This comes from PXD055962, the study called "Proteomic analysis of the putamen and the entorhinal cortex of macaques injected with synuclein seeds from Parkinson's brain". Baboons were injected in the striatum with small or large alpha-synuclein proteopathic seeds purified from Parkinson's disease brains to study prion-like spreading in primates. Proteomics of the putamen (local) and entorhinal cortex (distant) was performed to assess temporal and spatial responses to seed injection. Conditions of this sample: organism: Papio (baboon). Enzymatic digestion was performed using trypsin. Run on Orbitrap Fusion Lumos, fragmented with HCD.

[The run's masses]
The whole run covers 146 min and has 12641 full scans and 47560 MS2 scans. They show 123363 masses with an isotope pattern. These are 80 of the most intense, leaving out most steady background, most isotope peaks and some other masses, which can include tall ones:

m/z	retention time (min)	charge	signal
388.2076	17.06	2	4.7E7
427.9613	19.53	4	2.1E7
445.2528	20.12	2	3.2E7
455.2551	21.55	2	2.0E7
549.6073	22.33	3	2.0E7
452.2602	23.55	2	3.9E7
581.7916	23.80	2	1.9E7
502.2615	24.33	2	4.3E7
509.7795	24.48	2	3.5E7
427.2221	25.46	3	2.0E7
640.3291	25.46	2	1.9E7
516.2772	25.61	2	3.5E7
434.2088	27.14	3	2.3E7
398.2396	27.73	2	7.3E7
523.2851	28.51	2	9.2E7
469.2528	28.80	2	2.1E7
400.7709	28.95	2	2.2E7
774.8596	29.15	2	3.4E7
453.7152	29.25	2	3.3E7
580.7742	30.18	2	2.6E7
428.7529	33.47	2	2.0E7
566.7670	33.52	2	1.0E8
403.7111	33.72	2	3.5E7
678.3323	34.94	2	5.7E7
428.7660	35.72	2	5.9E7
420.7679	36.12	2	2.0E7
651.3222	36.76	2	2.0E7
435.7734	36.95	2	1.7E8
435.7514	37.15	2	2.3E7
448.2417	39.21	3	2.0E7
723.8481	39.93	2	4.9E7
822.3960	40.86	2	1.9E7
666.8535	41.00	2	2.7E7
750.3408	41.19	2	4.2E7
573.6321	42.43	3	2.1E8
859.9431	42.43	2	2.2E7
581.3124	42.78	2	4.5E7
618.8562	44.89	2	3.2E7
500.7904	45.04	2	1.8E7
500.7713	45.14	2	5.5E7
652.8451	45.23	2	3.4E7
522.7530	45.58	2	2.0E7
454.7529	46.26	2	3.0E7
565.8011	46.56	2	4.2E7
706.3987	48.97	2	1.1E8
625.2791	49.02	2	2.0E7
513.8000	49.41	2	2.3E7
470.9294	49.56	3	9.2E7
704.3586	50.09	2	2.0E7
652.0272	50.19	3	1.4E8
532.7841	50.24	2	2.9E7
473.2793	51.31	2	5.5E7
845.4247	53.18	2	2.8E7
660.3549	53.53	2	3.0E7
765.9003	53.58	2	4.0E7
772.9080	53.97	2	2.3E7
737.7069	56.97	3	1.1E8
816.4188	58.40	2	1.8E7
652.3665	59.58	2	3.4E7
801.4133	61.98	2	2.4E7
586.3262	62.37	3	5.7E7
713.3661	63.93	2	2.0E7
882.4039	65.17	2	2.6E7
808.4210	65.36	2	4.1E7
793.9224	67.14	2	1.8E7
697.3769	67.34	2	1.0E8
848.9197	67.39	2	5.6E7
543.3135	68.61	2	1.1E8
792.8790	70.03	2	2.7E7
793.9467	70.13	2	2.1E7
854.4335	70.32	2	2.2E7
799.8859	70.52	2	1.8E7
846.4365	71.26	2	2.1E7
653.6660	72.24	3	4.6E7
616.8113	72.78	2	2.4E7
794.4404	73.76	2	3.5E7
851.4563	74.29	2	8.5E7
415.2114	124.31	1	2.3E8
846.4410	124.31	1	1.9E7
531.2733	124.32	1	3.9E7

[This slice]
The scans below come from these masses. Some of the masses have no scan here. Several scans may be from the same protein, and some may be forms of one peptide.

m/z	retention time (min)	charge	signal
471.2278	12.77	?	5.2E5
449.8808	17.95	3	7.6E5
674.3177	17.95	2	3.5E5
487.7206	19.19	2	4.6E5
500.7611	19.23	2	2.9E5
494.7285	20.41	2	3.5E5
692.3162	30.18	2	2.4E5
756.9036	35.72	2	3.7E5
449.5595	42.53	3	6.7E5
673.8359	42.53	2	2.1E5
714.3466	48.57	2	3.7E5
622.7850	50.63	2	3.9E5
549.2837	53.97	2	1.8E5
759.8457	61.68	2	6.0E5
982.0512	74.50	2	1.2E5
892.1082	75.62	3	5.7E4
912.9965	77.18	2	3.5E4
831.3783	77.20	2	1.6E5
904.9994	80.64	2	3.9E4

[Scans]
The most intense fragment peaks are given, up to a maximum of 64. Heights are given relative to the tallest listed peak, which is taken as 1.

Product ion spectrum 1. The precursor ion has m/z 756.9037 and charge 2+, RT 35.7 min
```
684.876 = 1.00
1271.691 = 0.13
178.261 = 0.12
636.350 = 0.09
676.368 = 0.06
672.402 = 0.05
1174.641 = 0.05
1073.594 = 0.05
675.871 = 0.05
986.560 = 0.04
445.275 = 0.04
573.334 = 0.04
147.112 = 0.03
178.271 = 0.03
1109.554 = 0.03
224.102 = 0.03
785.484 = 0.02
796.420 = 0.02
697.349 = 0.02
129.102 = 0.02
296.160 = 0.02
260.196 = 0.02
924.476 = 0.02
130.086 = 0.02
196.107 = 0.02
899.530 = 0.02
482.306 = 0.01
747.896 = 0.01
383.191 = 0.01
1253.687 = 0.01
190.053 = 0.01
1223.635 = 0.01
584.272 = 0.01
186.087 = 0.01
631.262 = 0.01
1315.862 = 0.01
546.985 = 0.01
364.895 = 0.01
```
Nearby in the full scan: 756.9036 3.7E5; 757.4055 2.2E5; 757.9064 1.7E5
Candidates, best first:
#1 GSPPTSSNIVQGQIK	99%
Fragment ions:
| m/z | ion |
|---|---|
| 129.10 | y1-18 |
| 130.09 | y1-17 |
| 147.11 | y1 |
| 186.09 | internal QG |
| 224.10 | b3-18 |
| 260.20 | y2 |
| 296.16 | internal PPT |
| 383.19 | internal SPPT |
| 445.28 | y4 |
| 573.33 | y5 |
| 636.35 | y12^2 |
| 672.40 | y6 |
| 675.87 | y13-18^2 |
| 676.37 | y13-17^2 |
| 684.88 | y13^2 |
| 747.90 | p-18^2 |
| 785.48 | y7 |
| 899.53 | y8 |
| 986.56 | y9 |
| 1073.59 | y10 |
| 1174.64 | y11 |
| 1253.69 | y12-18 |
| 1271.69 | y12 |

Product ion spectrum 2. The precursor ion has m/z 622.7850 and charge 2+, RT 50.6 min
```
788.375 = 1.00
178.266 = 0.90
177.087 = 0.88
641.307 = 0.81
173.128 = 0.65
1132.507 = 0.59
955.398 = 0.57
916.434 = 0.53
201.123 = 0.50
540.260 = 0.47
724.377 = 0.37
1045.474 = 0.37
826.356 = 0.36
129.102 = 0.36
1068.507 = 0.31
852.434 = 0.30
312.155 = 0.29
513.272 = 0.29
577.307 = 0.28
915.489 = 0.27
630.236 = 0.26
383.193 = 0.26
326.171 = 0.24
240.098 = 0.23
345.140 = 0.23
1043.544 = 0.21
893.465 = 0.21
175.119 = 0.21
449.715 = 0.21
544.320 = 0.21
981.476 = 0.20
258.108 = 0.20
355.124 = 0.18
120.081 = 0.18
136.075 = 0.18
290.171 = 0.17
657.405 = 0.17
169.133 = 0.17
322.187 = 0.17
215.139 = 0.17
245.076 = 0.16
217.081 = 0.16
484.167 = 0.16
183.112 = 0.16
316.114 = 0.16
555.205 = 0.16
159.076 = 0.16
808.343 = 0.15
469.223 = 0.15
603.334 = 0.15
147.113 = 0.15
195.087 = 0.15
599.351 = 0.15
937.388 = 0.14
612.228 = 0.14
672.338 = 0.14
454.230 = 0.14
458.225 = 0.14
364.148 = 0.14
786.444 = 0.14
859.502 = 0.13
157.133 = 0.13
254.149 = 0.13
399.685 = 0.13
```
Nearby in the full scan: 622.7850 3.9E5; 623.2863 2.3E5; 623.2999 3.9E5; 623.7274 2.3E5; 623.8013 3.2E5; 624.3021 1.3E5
Candidates, best first:
#1 EQDEAGPVEISA	90%
Fragment ions:
| m/z | ion |
|---|---|
| 159.08 | y2-18 |
| 177.09 | y2 |
| 240.10 | b2-18 |
| 254.15 | internal GPV |
| 258.11 | b2 |
| 290.17 | y3 |
| 316.11 | internal DEA |
| 326.17 | internal PVE |
| 345.14 | a3 |
| 355.12 | b3-18 |
| 383.19 | internal GPVE |
| 484.17 | b4-18 |
| 555.21 | b5-18 |
| 612.23 | b6-18 |
| 630.24 | b6 |
| 808.34 | b8-18 |
| 826.36 | b8 |
| 937.39 | b9-18 |
| 955.40 | b9 |
Looks chimeric with: SIQEELQQLR/2 at m/z 622.34, with y1 175.12, b2 201.12, b4 458.23, y4 544.32, y5 657.41, y6 786.44, y7 915.49, y8 1043.54

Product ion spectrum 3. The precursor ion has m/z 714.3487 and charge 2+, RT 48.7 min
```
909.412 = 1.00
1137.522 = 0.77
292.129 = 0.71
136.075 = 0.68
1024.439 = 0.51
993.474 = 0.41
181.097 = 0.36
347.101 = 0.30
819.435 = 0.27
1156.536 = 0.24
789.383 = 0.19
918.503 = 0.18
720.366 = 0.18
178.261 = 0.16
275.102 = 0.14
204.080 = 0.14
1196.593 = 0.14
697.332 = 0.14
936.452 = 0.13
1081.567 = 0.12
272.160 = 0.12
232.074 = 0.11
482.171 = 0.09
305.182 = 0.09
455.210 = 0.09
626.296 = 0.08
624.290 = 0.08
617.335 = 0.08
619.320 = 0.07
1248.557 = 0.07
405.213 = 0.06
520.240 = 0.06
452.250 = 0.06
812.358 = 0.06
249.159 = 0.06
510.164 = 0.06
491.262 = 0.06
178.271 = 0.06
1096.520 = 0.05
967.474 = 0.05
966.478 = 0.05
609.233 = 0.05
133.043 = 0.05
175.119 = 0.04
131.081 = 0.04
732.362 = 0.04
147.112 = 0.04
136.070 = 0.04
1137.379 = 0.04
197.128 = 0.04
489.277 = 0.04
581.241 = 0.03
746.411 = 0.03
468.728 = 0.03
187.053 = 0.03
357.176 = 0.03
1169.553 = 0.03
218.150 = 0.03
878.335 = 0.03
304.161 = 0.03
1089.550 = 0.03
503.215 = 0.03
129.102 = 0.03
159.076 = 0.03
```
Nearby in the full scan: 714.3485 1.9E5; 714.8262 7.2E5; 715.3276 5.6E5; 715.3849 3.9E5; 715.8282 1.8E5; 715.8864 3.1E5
Candidates, best first:
#1 SAIYGFGDQSNLR	99%
Fragment ions:
| m/z | ion |
|---|---|
| 131.08 | a2 |
| 136.08 | immonium Y |
| 159.08 | b2 |
| 175.12 | y1 |
| 272.16 | b3 |
| 405.21 | internal AIYG |
| 468.73 | y8^2 |
| 489.28 | y4 |
| 617.34 | y5 |
| 732.36 | y6 |
| 789.38 | y7 |
| 936.45 | y8 |
| 993.47 | y9 |
| 1156.54 | y10 |

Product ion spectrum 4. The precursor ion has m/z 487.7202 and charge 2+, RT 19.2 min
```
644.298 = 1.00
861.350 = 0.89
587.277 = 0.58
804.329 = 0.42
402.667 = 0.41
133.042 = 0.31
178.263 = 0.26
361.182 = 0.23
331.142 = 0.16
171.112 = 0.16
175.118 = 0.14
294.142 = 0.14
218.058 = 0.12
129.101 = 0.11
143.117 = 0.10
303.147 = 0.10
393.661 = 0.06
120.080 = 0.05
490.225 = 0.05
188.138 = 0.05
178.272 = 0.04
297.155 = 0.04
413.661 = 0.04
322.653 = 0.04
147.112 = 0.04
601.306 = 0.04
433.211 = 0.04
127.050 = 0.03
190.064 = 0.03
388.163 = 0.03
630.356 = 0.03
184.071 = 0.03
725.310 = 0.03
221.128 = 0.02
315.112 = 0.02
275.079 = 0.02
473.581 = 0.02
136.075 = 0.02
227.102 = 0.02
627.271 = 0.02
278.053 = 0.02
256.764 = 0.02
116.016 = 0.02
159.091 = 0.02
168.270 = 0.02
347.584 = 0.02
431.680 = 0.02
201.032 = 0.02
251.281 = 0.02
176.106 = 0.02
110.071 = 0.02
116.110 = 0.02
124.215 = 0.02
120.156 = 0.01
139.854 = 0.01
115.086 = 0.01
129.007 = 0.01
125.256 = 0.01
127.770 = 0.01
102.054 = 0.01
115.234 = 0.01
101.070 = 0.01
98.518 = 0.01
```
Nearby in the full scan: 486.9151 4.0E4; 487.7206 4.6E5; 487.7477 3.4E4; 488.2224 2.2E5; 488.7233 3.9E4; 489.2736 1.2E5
Candidates, best first:
#1 LGC(+57.02)GPEGER	99%
Fragment ions:
| m/z | ion |
|---|---|
| 102.05 | immonium E |
| 133.04 | immonium C(cam) |
| 143.12 | a2 |
| 171.11 | b2 |
| 175.12 | y1 |
| 190.06 | internal GC(+57.02)-28 |
| 218.06 | internal GC(+57.02) |
| 227.10 | internal PE |
| 275.08 | internal GC(+57.02)G |
| 294.14 | y5^2 |
| 303.15 | a3 |
| 315.11 | internal C(+57.02)GP |
| 322.65 | y6^2 |
| 331.14 | b3 |
| 361.18 | y3 |
| 388.16 | b4 |
| 393.66 | y7-18^2 |
| 402.67 | y7^2 |
| 490.23 | y4 |
| 587.28 | y5 |
| 627.27 | y6-17 |
| 644.30 | y6 |
| 804.33 | y7 |
| 861.35 | y8 |

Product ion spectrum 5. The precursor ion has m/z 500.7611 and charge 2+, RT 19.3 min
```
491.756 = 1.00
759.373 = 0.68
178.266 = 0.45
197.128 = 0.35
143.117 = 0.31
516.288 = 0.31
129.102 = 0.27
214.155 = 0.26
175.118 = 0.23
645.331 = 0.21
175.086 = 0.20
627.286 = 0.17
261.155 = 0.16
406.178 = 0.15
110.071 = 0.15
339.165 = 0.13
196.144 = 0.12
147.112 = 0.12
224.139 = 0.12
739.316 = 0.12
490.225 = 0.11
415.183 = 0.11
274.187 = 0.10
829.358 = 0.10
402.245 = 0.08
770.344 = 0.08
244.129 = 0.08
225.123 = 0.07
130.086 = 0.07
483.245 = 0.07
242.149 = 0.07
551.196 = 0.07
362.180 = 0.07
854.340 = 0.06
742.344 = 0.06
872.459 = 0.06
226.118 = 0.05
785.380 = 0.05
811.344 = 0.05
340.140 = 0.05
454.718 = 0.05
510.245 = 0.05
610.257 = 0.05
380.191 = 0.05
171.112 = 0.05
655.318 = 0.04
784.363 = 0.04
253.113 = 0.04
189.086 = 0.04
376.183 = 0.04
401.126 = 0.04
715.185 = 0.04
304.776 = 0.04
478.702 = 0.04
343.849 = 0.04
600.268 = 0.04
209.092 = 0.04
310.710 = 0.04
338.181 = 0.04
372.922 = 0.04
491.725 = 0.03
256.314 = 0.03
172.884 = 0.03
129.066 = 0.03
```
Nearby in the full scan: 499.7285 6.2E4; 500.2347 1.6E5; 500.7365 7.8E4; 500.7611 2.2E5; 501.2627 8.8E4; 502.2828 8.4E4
Candidates, best first:
#1 QLNENQVR	99%
Fragment ions:
| m/z | ion |
|---|---|
| 175.12 | y1 |
| 214.16 | a2 |
| 224.14 | b2-18 |
| 225.12 | b2-17 |
| 242.15 | b2 |
| 274.19 | y2 |
| 338.18 | b3-18 |
| 339.17 | b3-17 |
| 380.19 | y6^2 |
| 402.25 | y3 |
| 491.76 | p-18^2 |
| 516.29 | y4 |
| 645.33 | y5 |
| 742.34 | y6-17 |
| 759.37 | y6 |
| 872.46 | y7 |

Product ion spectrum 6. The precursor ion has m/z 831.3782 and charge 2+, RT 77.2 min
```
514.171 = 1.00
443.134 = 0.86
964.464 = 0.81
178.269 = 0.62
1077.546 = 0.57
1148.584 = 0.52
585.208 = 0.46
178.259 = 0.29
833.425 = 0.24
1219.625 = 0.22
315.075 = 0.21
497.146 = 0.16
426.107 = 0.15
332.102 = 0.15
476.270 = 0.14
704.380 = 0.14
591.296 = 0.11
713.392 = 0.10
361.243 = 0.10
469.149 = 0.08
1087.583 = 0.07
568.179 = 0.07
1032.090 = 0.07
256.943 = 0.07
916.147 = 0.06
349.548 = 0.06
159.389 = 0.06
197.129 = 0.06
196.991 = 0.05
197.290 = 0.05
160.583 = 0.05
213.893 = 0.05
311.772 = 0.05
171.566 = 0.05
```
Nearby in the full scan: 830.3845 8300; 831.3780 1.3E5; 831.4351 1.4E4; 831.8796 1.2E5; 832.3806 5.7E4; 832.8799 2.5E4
Candidates, best first:
#1 C(+57.02)GNQ(-17.03)AAIMELDDTLK	65%
#2 C(+57.02)GN(-17.03)QAAIMELDDTLK	10%
The doubt is over which residue is modified.
Fragment ions, taking the likeliest candidate:
| m/z | ion |
|---|---|
| 315.08 | b3-17 |
| 332.10 | b3 |
| 361.24 | y3 |
| 426.11 | b4-17 |
| 443.13 | b4 |
| 476.27 | y4 |
| 497.15 | b5-17 |
| 514.17 | b5 |
| 568.18 | b6-17 |
| 585.21 | b6 |
| 591.30 | y5 |
| 704.38 | y6 |
| 833.43 | y7 |
| 964.46 | y8 |
| 1077.55 | y9 |
| 1148.58 | y10 |
| 1219.63 | y11 |

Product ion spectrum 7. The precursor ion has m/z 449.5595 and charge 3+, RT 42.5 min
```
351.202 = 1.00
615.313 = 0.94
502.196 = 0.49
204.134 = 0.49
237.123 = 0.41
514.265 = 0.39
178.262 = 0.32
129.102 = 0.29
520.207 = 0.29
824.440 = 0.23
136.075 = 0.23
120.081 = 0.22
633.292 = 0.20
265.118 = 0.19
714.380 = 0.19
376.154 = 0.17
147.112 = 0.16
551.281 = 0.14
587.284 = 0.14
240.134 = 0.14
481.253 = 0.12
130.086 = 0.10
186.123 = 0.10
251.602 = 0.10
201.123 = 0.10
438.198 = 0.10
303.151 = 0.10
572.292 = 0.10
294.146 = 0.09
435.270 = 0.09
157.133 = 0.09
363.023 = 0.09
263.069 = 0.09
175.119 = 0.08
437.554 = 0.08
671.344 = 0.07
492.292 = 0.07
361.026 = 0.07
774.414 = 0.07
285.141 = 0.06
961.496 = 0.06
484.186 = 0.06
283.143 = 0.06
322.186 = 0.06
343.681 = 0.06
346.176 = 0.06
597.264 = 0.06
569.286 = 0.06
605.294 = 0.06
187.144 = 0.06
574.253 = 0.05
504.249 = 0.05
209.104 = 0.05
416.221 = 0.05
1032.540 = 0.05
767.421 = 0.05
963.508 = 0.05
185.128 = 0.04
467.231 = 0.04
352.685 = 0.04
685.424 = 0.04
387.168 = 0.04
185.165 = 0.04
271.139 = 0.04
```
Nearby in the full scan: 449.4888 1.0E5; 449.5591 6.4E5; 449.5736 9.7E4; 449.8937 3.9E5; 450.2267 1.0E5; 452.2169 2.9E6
Candidates, best first:
#1 EKM(+15.99)DLVTYFGK	99%
Fragment ions:
| m/z | ion |
|---|---|
| 120.08 | immonium F |
| 129.10 | y1-18 |
| 130.09 | y1-17 |
| 136.08 | immonium Y |
| 147.11 | y1 |
| 186.12 | y2-18 |
| 201.12 | internal VT |
| 204.13 | y2 |
| 237.12 | internal TY-28 |
| 240.13 | b2-18 |
| 251.60 | b4-18^2 |
| 263.07 | internal M(+15.99)D |
| 265.12 | internal TY |
| 351.20 | y3 |
| 376.15 | internal M(+15.99)DL |
| 387.17 | b3-18 |
| 502.20 | b4-18 |
| 504.25 | internal KM(+15.99)DL |
| 514.27 | y4 |
| 520.21 | b4 |
| 605.29 | a5 |
| 615.31 | y5 |
| 633.29 | b5 |
| 714.38 | y6 |
Looks chimeric with: LAQAHGFQGFLR/3 at m/z 448.91, with y1 175.12, b2 185.13, y3 435.27, y4 492.29, y6 767.42, y7 824.44, y8 961.50, y9 1032.54

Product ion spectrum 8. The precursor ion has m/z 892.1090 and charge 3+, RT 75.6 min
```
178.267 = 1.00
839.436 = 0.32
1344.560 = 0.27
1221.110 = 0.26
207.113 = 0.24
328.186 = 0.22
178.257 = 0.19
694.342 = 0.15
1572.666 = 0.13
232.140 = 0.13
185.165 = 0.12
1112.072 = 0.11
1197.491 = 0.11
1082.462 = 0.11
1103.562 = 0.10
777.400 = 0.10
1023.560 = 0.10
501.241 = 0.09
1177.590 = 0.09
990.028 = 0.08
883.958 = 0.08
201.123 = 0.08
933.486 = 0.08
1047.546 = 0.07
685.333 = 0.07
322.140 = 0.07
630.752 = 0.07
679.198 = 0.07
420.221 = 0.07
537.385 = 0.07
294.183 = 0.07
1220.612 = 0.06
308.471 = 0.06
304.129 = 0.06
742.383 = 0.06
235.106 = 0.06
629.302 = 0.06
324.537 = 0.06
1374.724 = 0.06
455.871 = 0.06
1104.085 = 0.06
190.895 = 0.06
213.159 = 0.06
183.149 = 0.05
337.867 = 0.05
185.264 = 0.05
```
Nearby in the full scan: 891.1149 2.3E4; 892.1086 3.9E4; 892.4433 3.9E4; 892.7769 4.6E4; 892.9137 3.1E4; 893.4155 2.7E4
Candidates, best first:
#1 SFSMQDLTLIRDEDALPLQGPDGR	90%
Fragment ions:
| m/z | ion |
|---|---|
| 207.11 | a2 |
| 232.14 | y2 |
| 235.11 | b2 |
| 304.13 | b3-18 |
| 322.14 | b3 |
| 420.22 | y8^2 |
| 501.24 | y5 |
| 629.30 | y6 |
| 742.38 | y7 |
| 839.44 | y8 |
| 933.49 | y17^2 |
| 990.03 | y18^2 |
| 1023.56 | y10 |
| 1047.55 | y19^2 |
| 1220.61 | y22^2 |

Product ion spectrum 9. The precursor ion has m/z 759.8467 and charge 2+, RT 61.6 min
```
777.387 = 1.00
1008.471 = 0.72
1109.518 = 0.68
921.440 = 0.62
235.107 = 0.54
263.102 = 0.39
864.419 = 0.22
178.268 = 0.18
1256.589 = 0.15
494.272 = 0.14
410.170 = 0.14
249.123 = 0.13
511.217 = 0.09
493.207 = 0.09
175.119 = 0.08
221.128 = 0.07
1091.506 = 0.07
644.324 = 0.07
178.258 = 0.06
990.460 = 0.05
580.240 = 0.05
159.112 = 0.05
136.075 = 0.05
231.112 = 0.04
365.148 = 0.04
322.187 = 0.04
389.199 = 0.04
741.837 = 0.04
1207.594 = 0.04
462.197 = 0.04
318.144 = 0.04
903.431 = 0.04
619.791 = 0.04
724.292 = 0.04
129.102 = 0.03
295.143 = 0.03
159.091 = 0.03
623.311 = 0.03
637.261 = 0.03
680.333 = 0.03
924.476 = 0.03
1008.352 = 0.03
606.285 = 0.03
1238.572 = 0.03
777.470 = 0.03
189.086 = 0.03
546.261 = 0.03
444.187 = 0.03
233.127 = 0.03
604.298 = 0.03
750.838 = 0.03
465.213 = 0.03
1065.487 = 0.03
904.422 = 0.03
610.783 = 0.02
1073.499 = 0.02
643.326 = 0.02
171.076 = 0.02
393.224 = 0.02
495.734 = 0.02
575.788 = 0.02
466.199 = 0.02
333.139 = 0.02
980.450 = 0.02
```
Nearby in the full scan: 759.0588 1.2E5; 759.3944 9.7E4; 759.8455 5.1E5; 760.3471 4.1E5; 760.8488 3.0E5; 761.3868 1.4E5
Candidates, best first:
#1 DFFTSGSPGETAFR	99%
Fragment ions:
| m/z | ion |
|---|---|
| 171.08 | internal TS-18 |
| 175.12 | y1 |
| 189.09 | internal TS |
| 221.13 | internal FT-28 |
| 231.11 | internal FT-18 |
| 235.11 | a2 |
| 249.12 | internal FT |
| 263.10 | b2 |
| 295.14 | internal FF |
| 322.19 | y2 |
| 333.14 | internal TSGS |
| 389.20 | y7^2 |
| 393.22 | y3 |
| 410.17 | b3 |
| 493.21 | b4-18 |
| 494.27 | y4 |
| 495.73 | y10-18^2 |
| 511.22 | b4 |
| 546.26 | y11-18^2 |
| 580.24 | b5-18 |
| 606.29 | y5-17 |
| 619.79 | y12-18^2 |
| 623.31 | y5 |
| 637.26 | b6-18 |
| 680.33 | y6 |
| 724.29 | b7-18 |
| 750.84 | p-18^2 |
| 777.39 | y7 |
| 864.42 | y8 |
| 903.43 | y9-18 |
| 904.42 | y9-17 |
| 921.44 | y9 |
| 990.46 | y10-18 |
| 1008.47 | y10 |
| 1091.51 | y11-18 |
| 1109.52 | y11 |
| 1238.57 | y12-18 |
| 1256.59 | y12 |

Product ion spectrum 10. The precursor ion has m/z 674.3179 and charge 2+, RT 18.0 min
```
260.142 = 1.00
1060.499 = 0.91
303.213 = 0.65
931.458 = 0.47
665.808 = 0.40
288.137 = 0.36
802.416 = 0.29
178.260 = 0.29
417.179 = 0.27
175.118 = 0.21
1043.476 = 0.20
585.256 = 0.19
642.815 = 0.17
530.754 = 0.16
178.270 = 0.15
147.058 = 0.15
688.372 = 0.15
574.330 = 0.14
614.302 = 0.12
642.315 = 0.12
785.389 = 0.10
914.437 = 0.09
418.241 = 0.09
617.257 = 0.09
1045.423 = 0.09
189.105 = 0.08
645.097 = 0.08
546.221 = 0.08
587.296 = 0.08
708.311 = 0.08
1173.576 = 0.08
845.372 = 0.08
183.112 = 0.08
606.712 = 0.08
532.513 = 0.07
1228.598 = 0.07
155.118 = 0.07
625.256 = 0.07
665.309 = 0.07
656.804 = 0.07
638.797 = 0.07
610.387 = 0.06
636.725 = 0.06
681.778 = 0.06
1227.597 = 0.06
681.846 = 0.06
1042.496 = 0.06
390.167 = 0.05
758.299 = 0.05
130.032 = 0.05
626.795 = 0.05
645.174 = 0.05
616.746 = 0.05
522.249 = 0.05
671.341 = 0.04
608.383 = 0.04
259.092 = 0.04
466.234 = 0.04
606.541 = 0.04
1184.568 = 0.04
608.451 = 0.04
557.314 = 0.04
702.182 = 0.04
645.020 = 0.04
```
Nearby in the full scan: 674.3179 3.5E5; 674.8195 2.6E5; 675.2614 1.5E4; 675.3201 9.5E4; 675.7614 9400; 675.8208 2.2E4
Candidates, best first:
#1 C(+71.04)LEENNGVDKR	90%
Fragment ions:
| m/z | ion |
|---|---|
| 147.06 | a1 |
| 175.12 | y1 |
| 259.09 | internal EE |
| 260.14 | a2 |
| 288.14 | b2 |
| 303.21 | y2 |
| 417.18 | b3 |
| 418.24 | y3 |
| 466.23 | y8^2 |
| 530.75 | y9^2 |
| 546.22 | b4 |
| 574.33 | y5 |
| 587.30 | y10^2 |
| 665.31 | p-18^2 |
| 665.81 | p-17^2 |
| 671.34 | y6-17 |
| 688.37 | y6 |
| 785.39 | y7-17 |
| 802.42 | y7 |
| 914.44 | y8-17 |
| 931.46 | y8 |
| 1042.50 | y9-18 |
| 1043.48 | y9-17 |
| 1045.42 | b9 |
| 1060.50 | y9 |
| 1173.58 | y10 |

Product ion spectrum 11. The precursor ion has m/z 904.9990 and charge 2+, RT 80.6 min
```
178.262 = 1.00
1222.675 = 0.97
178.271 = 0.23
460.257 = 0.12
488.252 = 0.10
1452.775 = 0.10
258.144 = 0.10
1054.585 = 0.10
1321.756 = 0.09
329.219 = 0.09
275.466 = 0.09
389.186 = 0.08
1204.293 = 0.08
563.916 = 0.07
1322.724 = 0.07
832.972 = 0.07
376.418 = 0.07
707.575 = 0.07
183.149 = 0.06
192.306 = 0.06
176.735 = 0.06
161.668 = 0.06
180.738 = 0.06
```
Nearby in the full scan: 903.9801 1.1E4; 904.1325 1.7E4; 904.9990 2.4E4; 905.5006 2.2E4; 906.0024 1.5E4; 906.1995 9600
Candidates, best first:
#1 VSGIMVPAPIQDLEALR	90%
Fragment ions:
| m/z | ion |
|---|---|
| 258.14 | internal SGI |
| 389.19 | internal SGIM |
| 460.26 | a5 |
| 488.25 | b5 |
| 1054.59 | y9 |
| 1222.68 | y11 |
| 1452.78 | y13 |

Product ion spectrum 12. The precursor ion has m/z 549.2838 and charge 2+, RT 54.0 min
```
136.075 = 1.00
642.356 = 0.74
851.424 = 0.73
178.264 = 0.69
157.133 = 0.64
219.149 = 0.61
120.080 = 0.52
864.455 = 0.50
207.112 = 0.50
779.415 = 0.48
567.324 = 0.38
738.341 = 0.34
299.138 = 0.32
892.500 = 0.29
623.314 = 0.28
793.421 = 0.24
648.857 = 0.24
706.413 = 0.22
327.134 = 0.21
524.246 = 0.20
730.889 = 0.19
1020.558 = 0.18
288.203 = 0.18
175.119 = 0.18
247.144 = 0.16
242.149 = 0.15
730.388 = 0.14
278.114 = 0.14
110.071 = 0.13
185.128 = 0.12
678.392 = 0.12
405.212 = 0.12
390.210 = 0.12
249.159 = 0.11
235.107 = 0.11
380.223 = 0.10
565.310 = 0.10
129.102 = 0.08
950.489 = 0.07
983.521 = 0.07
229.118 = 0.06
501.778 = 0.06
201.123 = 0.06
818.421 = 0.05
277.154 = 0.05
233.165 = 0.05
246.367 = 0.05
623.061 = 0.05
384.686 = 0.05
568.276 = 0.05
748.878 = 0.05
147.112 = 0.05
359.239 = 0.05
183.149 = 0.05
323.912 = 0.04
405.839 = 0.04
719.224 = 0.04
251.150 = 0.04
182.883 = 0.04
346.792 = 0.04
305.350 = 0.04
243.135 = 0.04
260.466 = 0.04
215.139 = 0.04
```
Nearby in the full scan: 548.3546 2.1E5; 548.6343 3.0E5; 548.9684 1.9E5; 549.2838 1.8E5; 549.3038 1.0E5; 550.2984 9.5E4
Candidates, best first:
#1 FVIDVGYER	99%
Fragment ions:
| m/z | ion |
|---|---|
| 120.08 | immonium F |
| 136.08 | immonium Y |
| 175.12 | y1 |
| 219.15 | a2 |
| 247.14 | b2 |
| 524.25 | y4 |
| 623.31 | y5 |
| 738.34 | y6 |
| 851.42 | y7 |
| 950.49 | y8 |
Looks chimeric with: ALYYLQIHPQELR/3 at m/z 548.63, with b2 185.13, y2 288.20, y5 642.36, y6 779.42, y7 892.50, y8 1020.56

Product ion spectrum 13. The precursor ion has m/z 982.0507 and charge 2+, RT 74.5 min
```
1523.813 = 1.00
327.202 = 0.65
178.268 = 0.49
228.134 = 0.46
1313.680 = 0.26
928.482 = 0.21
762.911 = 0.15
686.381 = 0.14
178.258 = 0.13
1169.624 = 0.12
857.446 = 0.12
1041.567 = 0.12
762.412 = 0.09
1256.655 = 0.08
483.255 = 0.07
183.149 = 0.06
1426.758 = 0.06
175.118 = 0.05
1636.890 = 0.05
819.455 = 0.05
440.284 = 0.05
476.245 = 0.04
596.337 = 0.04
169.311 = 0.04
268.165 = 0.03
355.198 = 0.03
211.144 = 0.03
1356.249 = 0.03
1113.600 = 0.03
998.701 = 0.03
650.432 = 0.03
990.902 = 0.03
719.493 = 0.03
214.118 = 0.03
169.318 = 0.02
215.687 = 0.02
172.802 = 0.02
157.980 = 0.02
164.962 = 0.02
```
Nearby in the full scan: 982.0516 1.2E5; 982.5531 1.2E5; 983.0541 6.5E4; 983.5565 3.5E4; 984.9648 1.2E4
Candidates, best first:
#1 INVLPLGSGAIAGNPLSVDR	99%
Fragment ions:
| m/z | ion |
|---|---|
| 175.12 | y1 |
| 183.15 | internal LP-28 |
| 211.14 | internal LP |
| 214.12 | internal NV |
| 228.13 | b2 |
| 268.17 | internal PLG |
| 327.20 | b3 |
| 355.20 | internal PLGS |
| 440.28 | b4 |
| 476.25 | y4 |
| 483.26 | internal PLGSGA |
| 686.38 | y6 |
| 762.41 | y16^2 |
| 762.91 | y16^2 13C |
| 857.45 | y8 |
| 928.48 | y9 |
| 1041.57 | y10 |
| 1169.62 | y12 |
| 1256.66 | y13 |
| 1313.68 | y14 |
| 1426.76 | y15 |
| 1523.81 | y16 |
| 1636.89 | y17 |

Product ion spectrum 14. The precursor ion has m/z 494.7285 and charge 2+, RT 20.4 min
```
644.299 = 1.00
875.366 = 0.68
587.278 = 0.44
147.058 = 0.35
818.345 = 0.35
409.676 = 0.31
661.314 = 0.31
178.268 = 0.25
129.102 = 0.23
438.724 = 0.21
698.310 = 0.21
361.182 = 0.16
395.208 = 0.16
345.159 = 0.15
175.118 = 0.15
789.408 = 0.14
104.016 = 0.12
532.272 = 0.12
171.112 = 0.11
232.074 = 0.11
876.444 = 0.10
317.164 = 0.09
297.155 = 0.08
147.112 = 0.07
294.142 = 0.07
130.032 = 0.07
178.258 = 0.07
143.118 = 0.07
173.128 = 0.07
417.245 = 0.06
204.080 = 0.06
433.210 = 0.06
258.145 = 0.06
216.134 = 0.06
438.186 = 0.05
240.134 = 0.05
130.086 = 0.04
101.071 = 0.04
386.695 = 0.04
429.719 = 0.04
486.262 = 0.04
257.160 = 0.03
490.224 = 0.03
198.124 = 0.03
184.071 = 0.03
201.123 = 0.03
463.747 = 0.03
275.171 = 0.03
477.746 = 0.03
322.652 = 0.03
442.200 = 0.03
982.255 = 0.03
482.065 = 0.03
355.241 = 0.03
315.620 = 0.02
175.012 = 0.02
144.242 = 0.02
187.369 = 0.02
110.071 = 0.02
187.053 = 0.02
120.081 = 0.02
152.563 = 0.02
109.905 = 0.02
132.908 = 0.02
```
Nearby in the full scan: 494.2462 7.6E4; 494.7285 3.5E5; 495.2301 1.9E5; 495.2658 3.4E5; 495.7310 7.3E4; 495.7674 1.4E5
Relative to scan 4, the neutral mass is about 14.02 Da heavier. The peaks in common include that scan's b2, y1, y3, y4, y5, y5^2, y6 and y6^2. Moved by the same mass, divided by the ion's charge: that scan's b3 to 345.16, y7 to 818.35, y7^2 to 409.68, y8 to 875.37.
Candidates, best first:
#1 LGC(+71.04)GPEGER	90%
Fragment ions:
| m/z | ion |
|---|---|
| 143.12 | a2 |
| 171.11 | b2 |
| 175.12 | y1 |
| 204.08 | internal GC(+71.04)-28 |
| 232.07 | internal GC(+71.04) |
| 294.14 | y5^2 |
| 317.16 | a3 |
| 322.65 | y6^2 |
| 345.16 | b3 |
| 361.18 | y3 |
| 409.68 | y7^2 |
| 438.19 | y8^2 |
| 490.22 | y4 |
| 587.28 | y5 |
| 644.30 | y6 |
| 818.35 | y7 |
| 875.37 | y8 |

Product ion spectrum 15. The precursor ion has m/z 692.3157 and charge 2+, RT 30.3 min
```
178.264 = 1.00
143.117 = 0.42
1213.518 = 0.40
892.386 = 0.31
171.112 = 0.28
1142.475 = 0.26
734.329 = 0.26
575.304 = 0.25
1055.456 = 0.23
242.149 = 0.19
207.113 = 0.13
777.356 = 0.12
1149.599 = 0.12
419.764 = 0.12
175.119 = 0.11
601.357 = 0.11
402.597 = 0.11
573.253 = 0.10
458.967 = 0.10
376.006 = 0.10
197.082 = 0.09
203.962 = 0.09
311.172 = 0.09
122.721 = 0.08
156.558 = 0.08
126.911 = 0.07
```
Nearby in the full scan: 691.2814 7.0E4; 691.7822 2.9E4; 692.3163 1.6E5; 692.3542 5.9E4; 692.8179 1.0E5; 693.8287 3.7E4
Candidates, best first:
#1 AVASYDSVEEGEK	90%
Fragment ions:
| m/z | ion |
|---|---|
| 143.12 | a2 |
| 171.11 | b2 |
| 242.15 | b3 |
| 311.17 | b4-18 |
| 573.25 | y5-18 |
| 777.36 | y7 |
| 892.39 | y8 |
| 1055.46 | y9 |
| 1142.48 | y10 |
| 1213.52 | y11 |

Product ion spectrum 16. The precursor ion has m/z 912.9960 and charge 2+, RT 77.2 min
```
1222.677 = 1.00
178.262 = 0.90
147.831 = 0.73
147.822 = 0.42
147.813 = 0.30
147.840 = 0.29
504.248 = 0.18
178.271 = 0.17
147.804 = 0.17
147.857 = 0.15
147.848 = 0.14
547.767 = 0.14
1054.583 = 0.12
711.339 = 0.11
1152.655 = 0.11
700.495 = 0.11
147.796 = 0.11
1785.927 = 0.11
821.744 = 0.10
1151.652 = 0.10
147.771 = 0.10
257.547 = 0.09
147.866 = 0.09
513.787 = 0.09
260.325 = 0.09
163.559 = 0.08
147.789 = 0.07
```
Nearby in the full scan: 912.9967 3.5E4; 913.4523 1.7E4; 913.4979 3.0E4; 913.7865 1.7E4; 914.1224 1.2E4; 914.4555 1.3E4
Relative to scan 11, this peptide measures about 15.99 Da heavier. The peaks in common include scan 11's y9 and y11. Moved by the same mass: scan 11's b5 to 504.25.
Candidates, best first:
#1 VSGIM(+15.99)VPAPIQDLEALR	60%
Fragment ions:
| m/z | ion |
|---|---|
| 504.25 | b5 |
| 1054.58 | y9 |
| 1222.68 | y11 |

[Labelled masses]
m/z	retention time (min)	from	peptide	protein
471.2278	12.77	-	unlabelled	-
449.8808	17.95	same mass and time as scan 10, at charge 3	C(+71.04)LEENNGVDKR	SLC1A3
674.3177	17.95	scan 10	C(+71.04)LEENNGVDKR	SLC1A3
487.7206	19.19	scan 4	LGC(+57.02)GPEGER	PRKCB
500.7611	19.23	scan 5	QLNENQVR	PPP2CB
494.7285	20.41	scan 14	LGC(+71.04)GPEGER	PRKCB
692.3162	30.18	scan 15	AVASYDSVEEGEK	HSD17B4
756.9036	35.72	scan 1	GSPPTSSNIVQGQIK	WDR7
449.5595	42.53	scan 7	EKM(+15.99)DLVTYFGK	CNP
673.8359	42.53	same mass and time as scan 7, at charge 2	EKM(+15.99)DLVTYFGK	CNP
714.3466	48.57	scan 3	SAIYGFGDQSNLR	SCCPDH
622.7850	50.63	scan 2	EQDEAGPVEISA	HEPACAM
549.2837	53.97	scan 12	FVIDVGYER	Actin related protein 3B (A0A2I3M7K2)
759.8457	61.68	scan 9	DFFTSGSPGETAFR	OPA1
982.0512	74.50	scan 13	INVLPLGSGAIAGNPLSVDR	ASL
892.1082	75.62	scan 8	SFSMQDLTLIRDEDALPLQGPDGR	REEP2
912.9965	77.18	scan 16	VSGIM(+15.99)VPAPIQDLEALR (uncertain)	ATXN10, if the peptide is right
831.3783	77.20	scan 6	C(+57.02)GNQ(-17.03)AAIMELDDTLK (uncertain)	PPP2CB, if the peptide is right
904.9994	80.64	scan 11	VSGIMVPAPIQDLEALR	ATXN10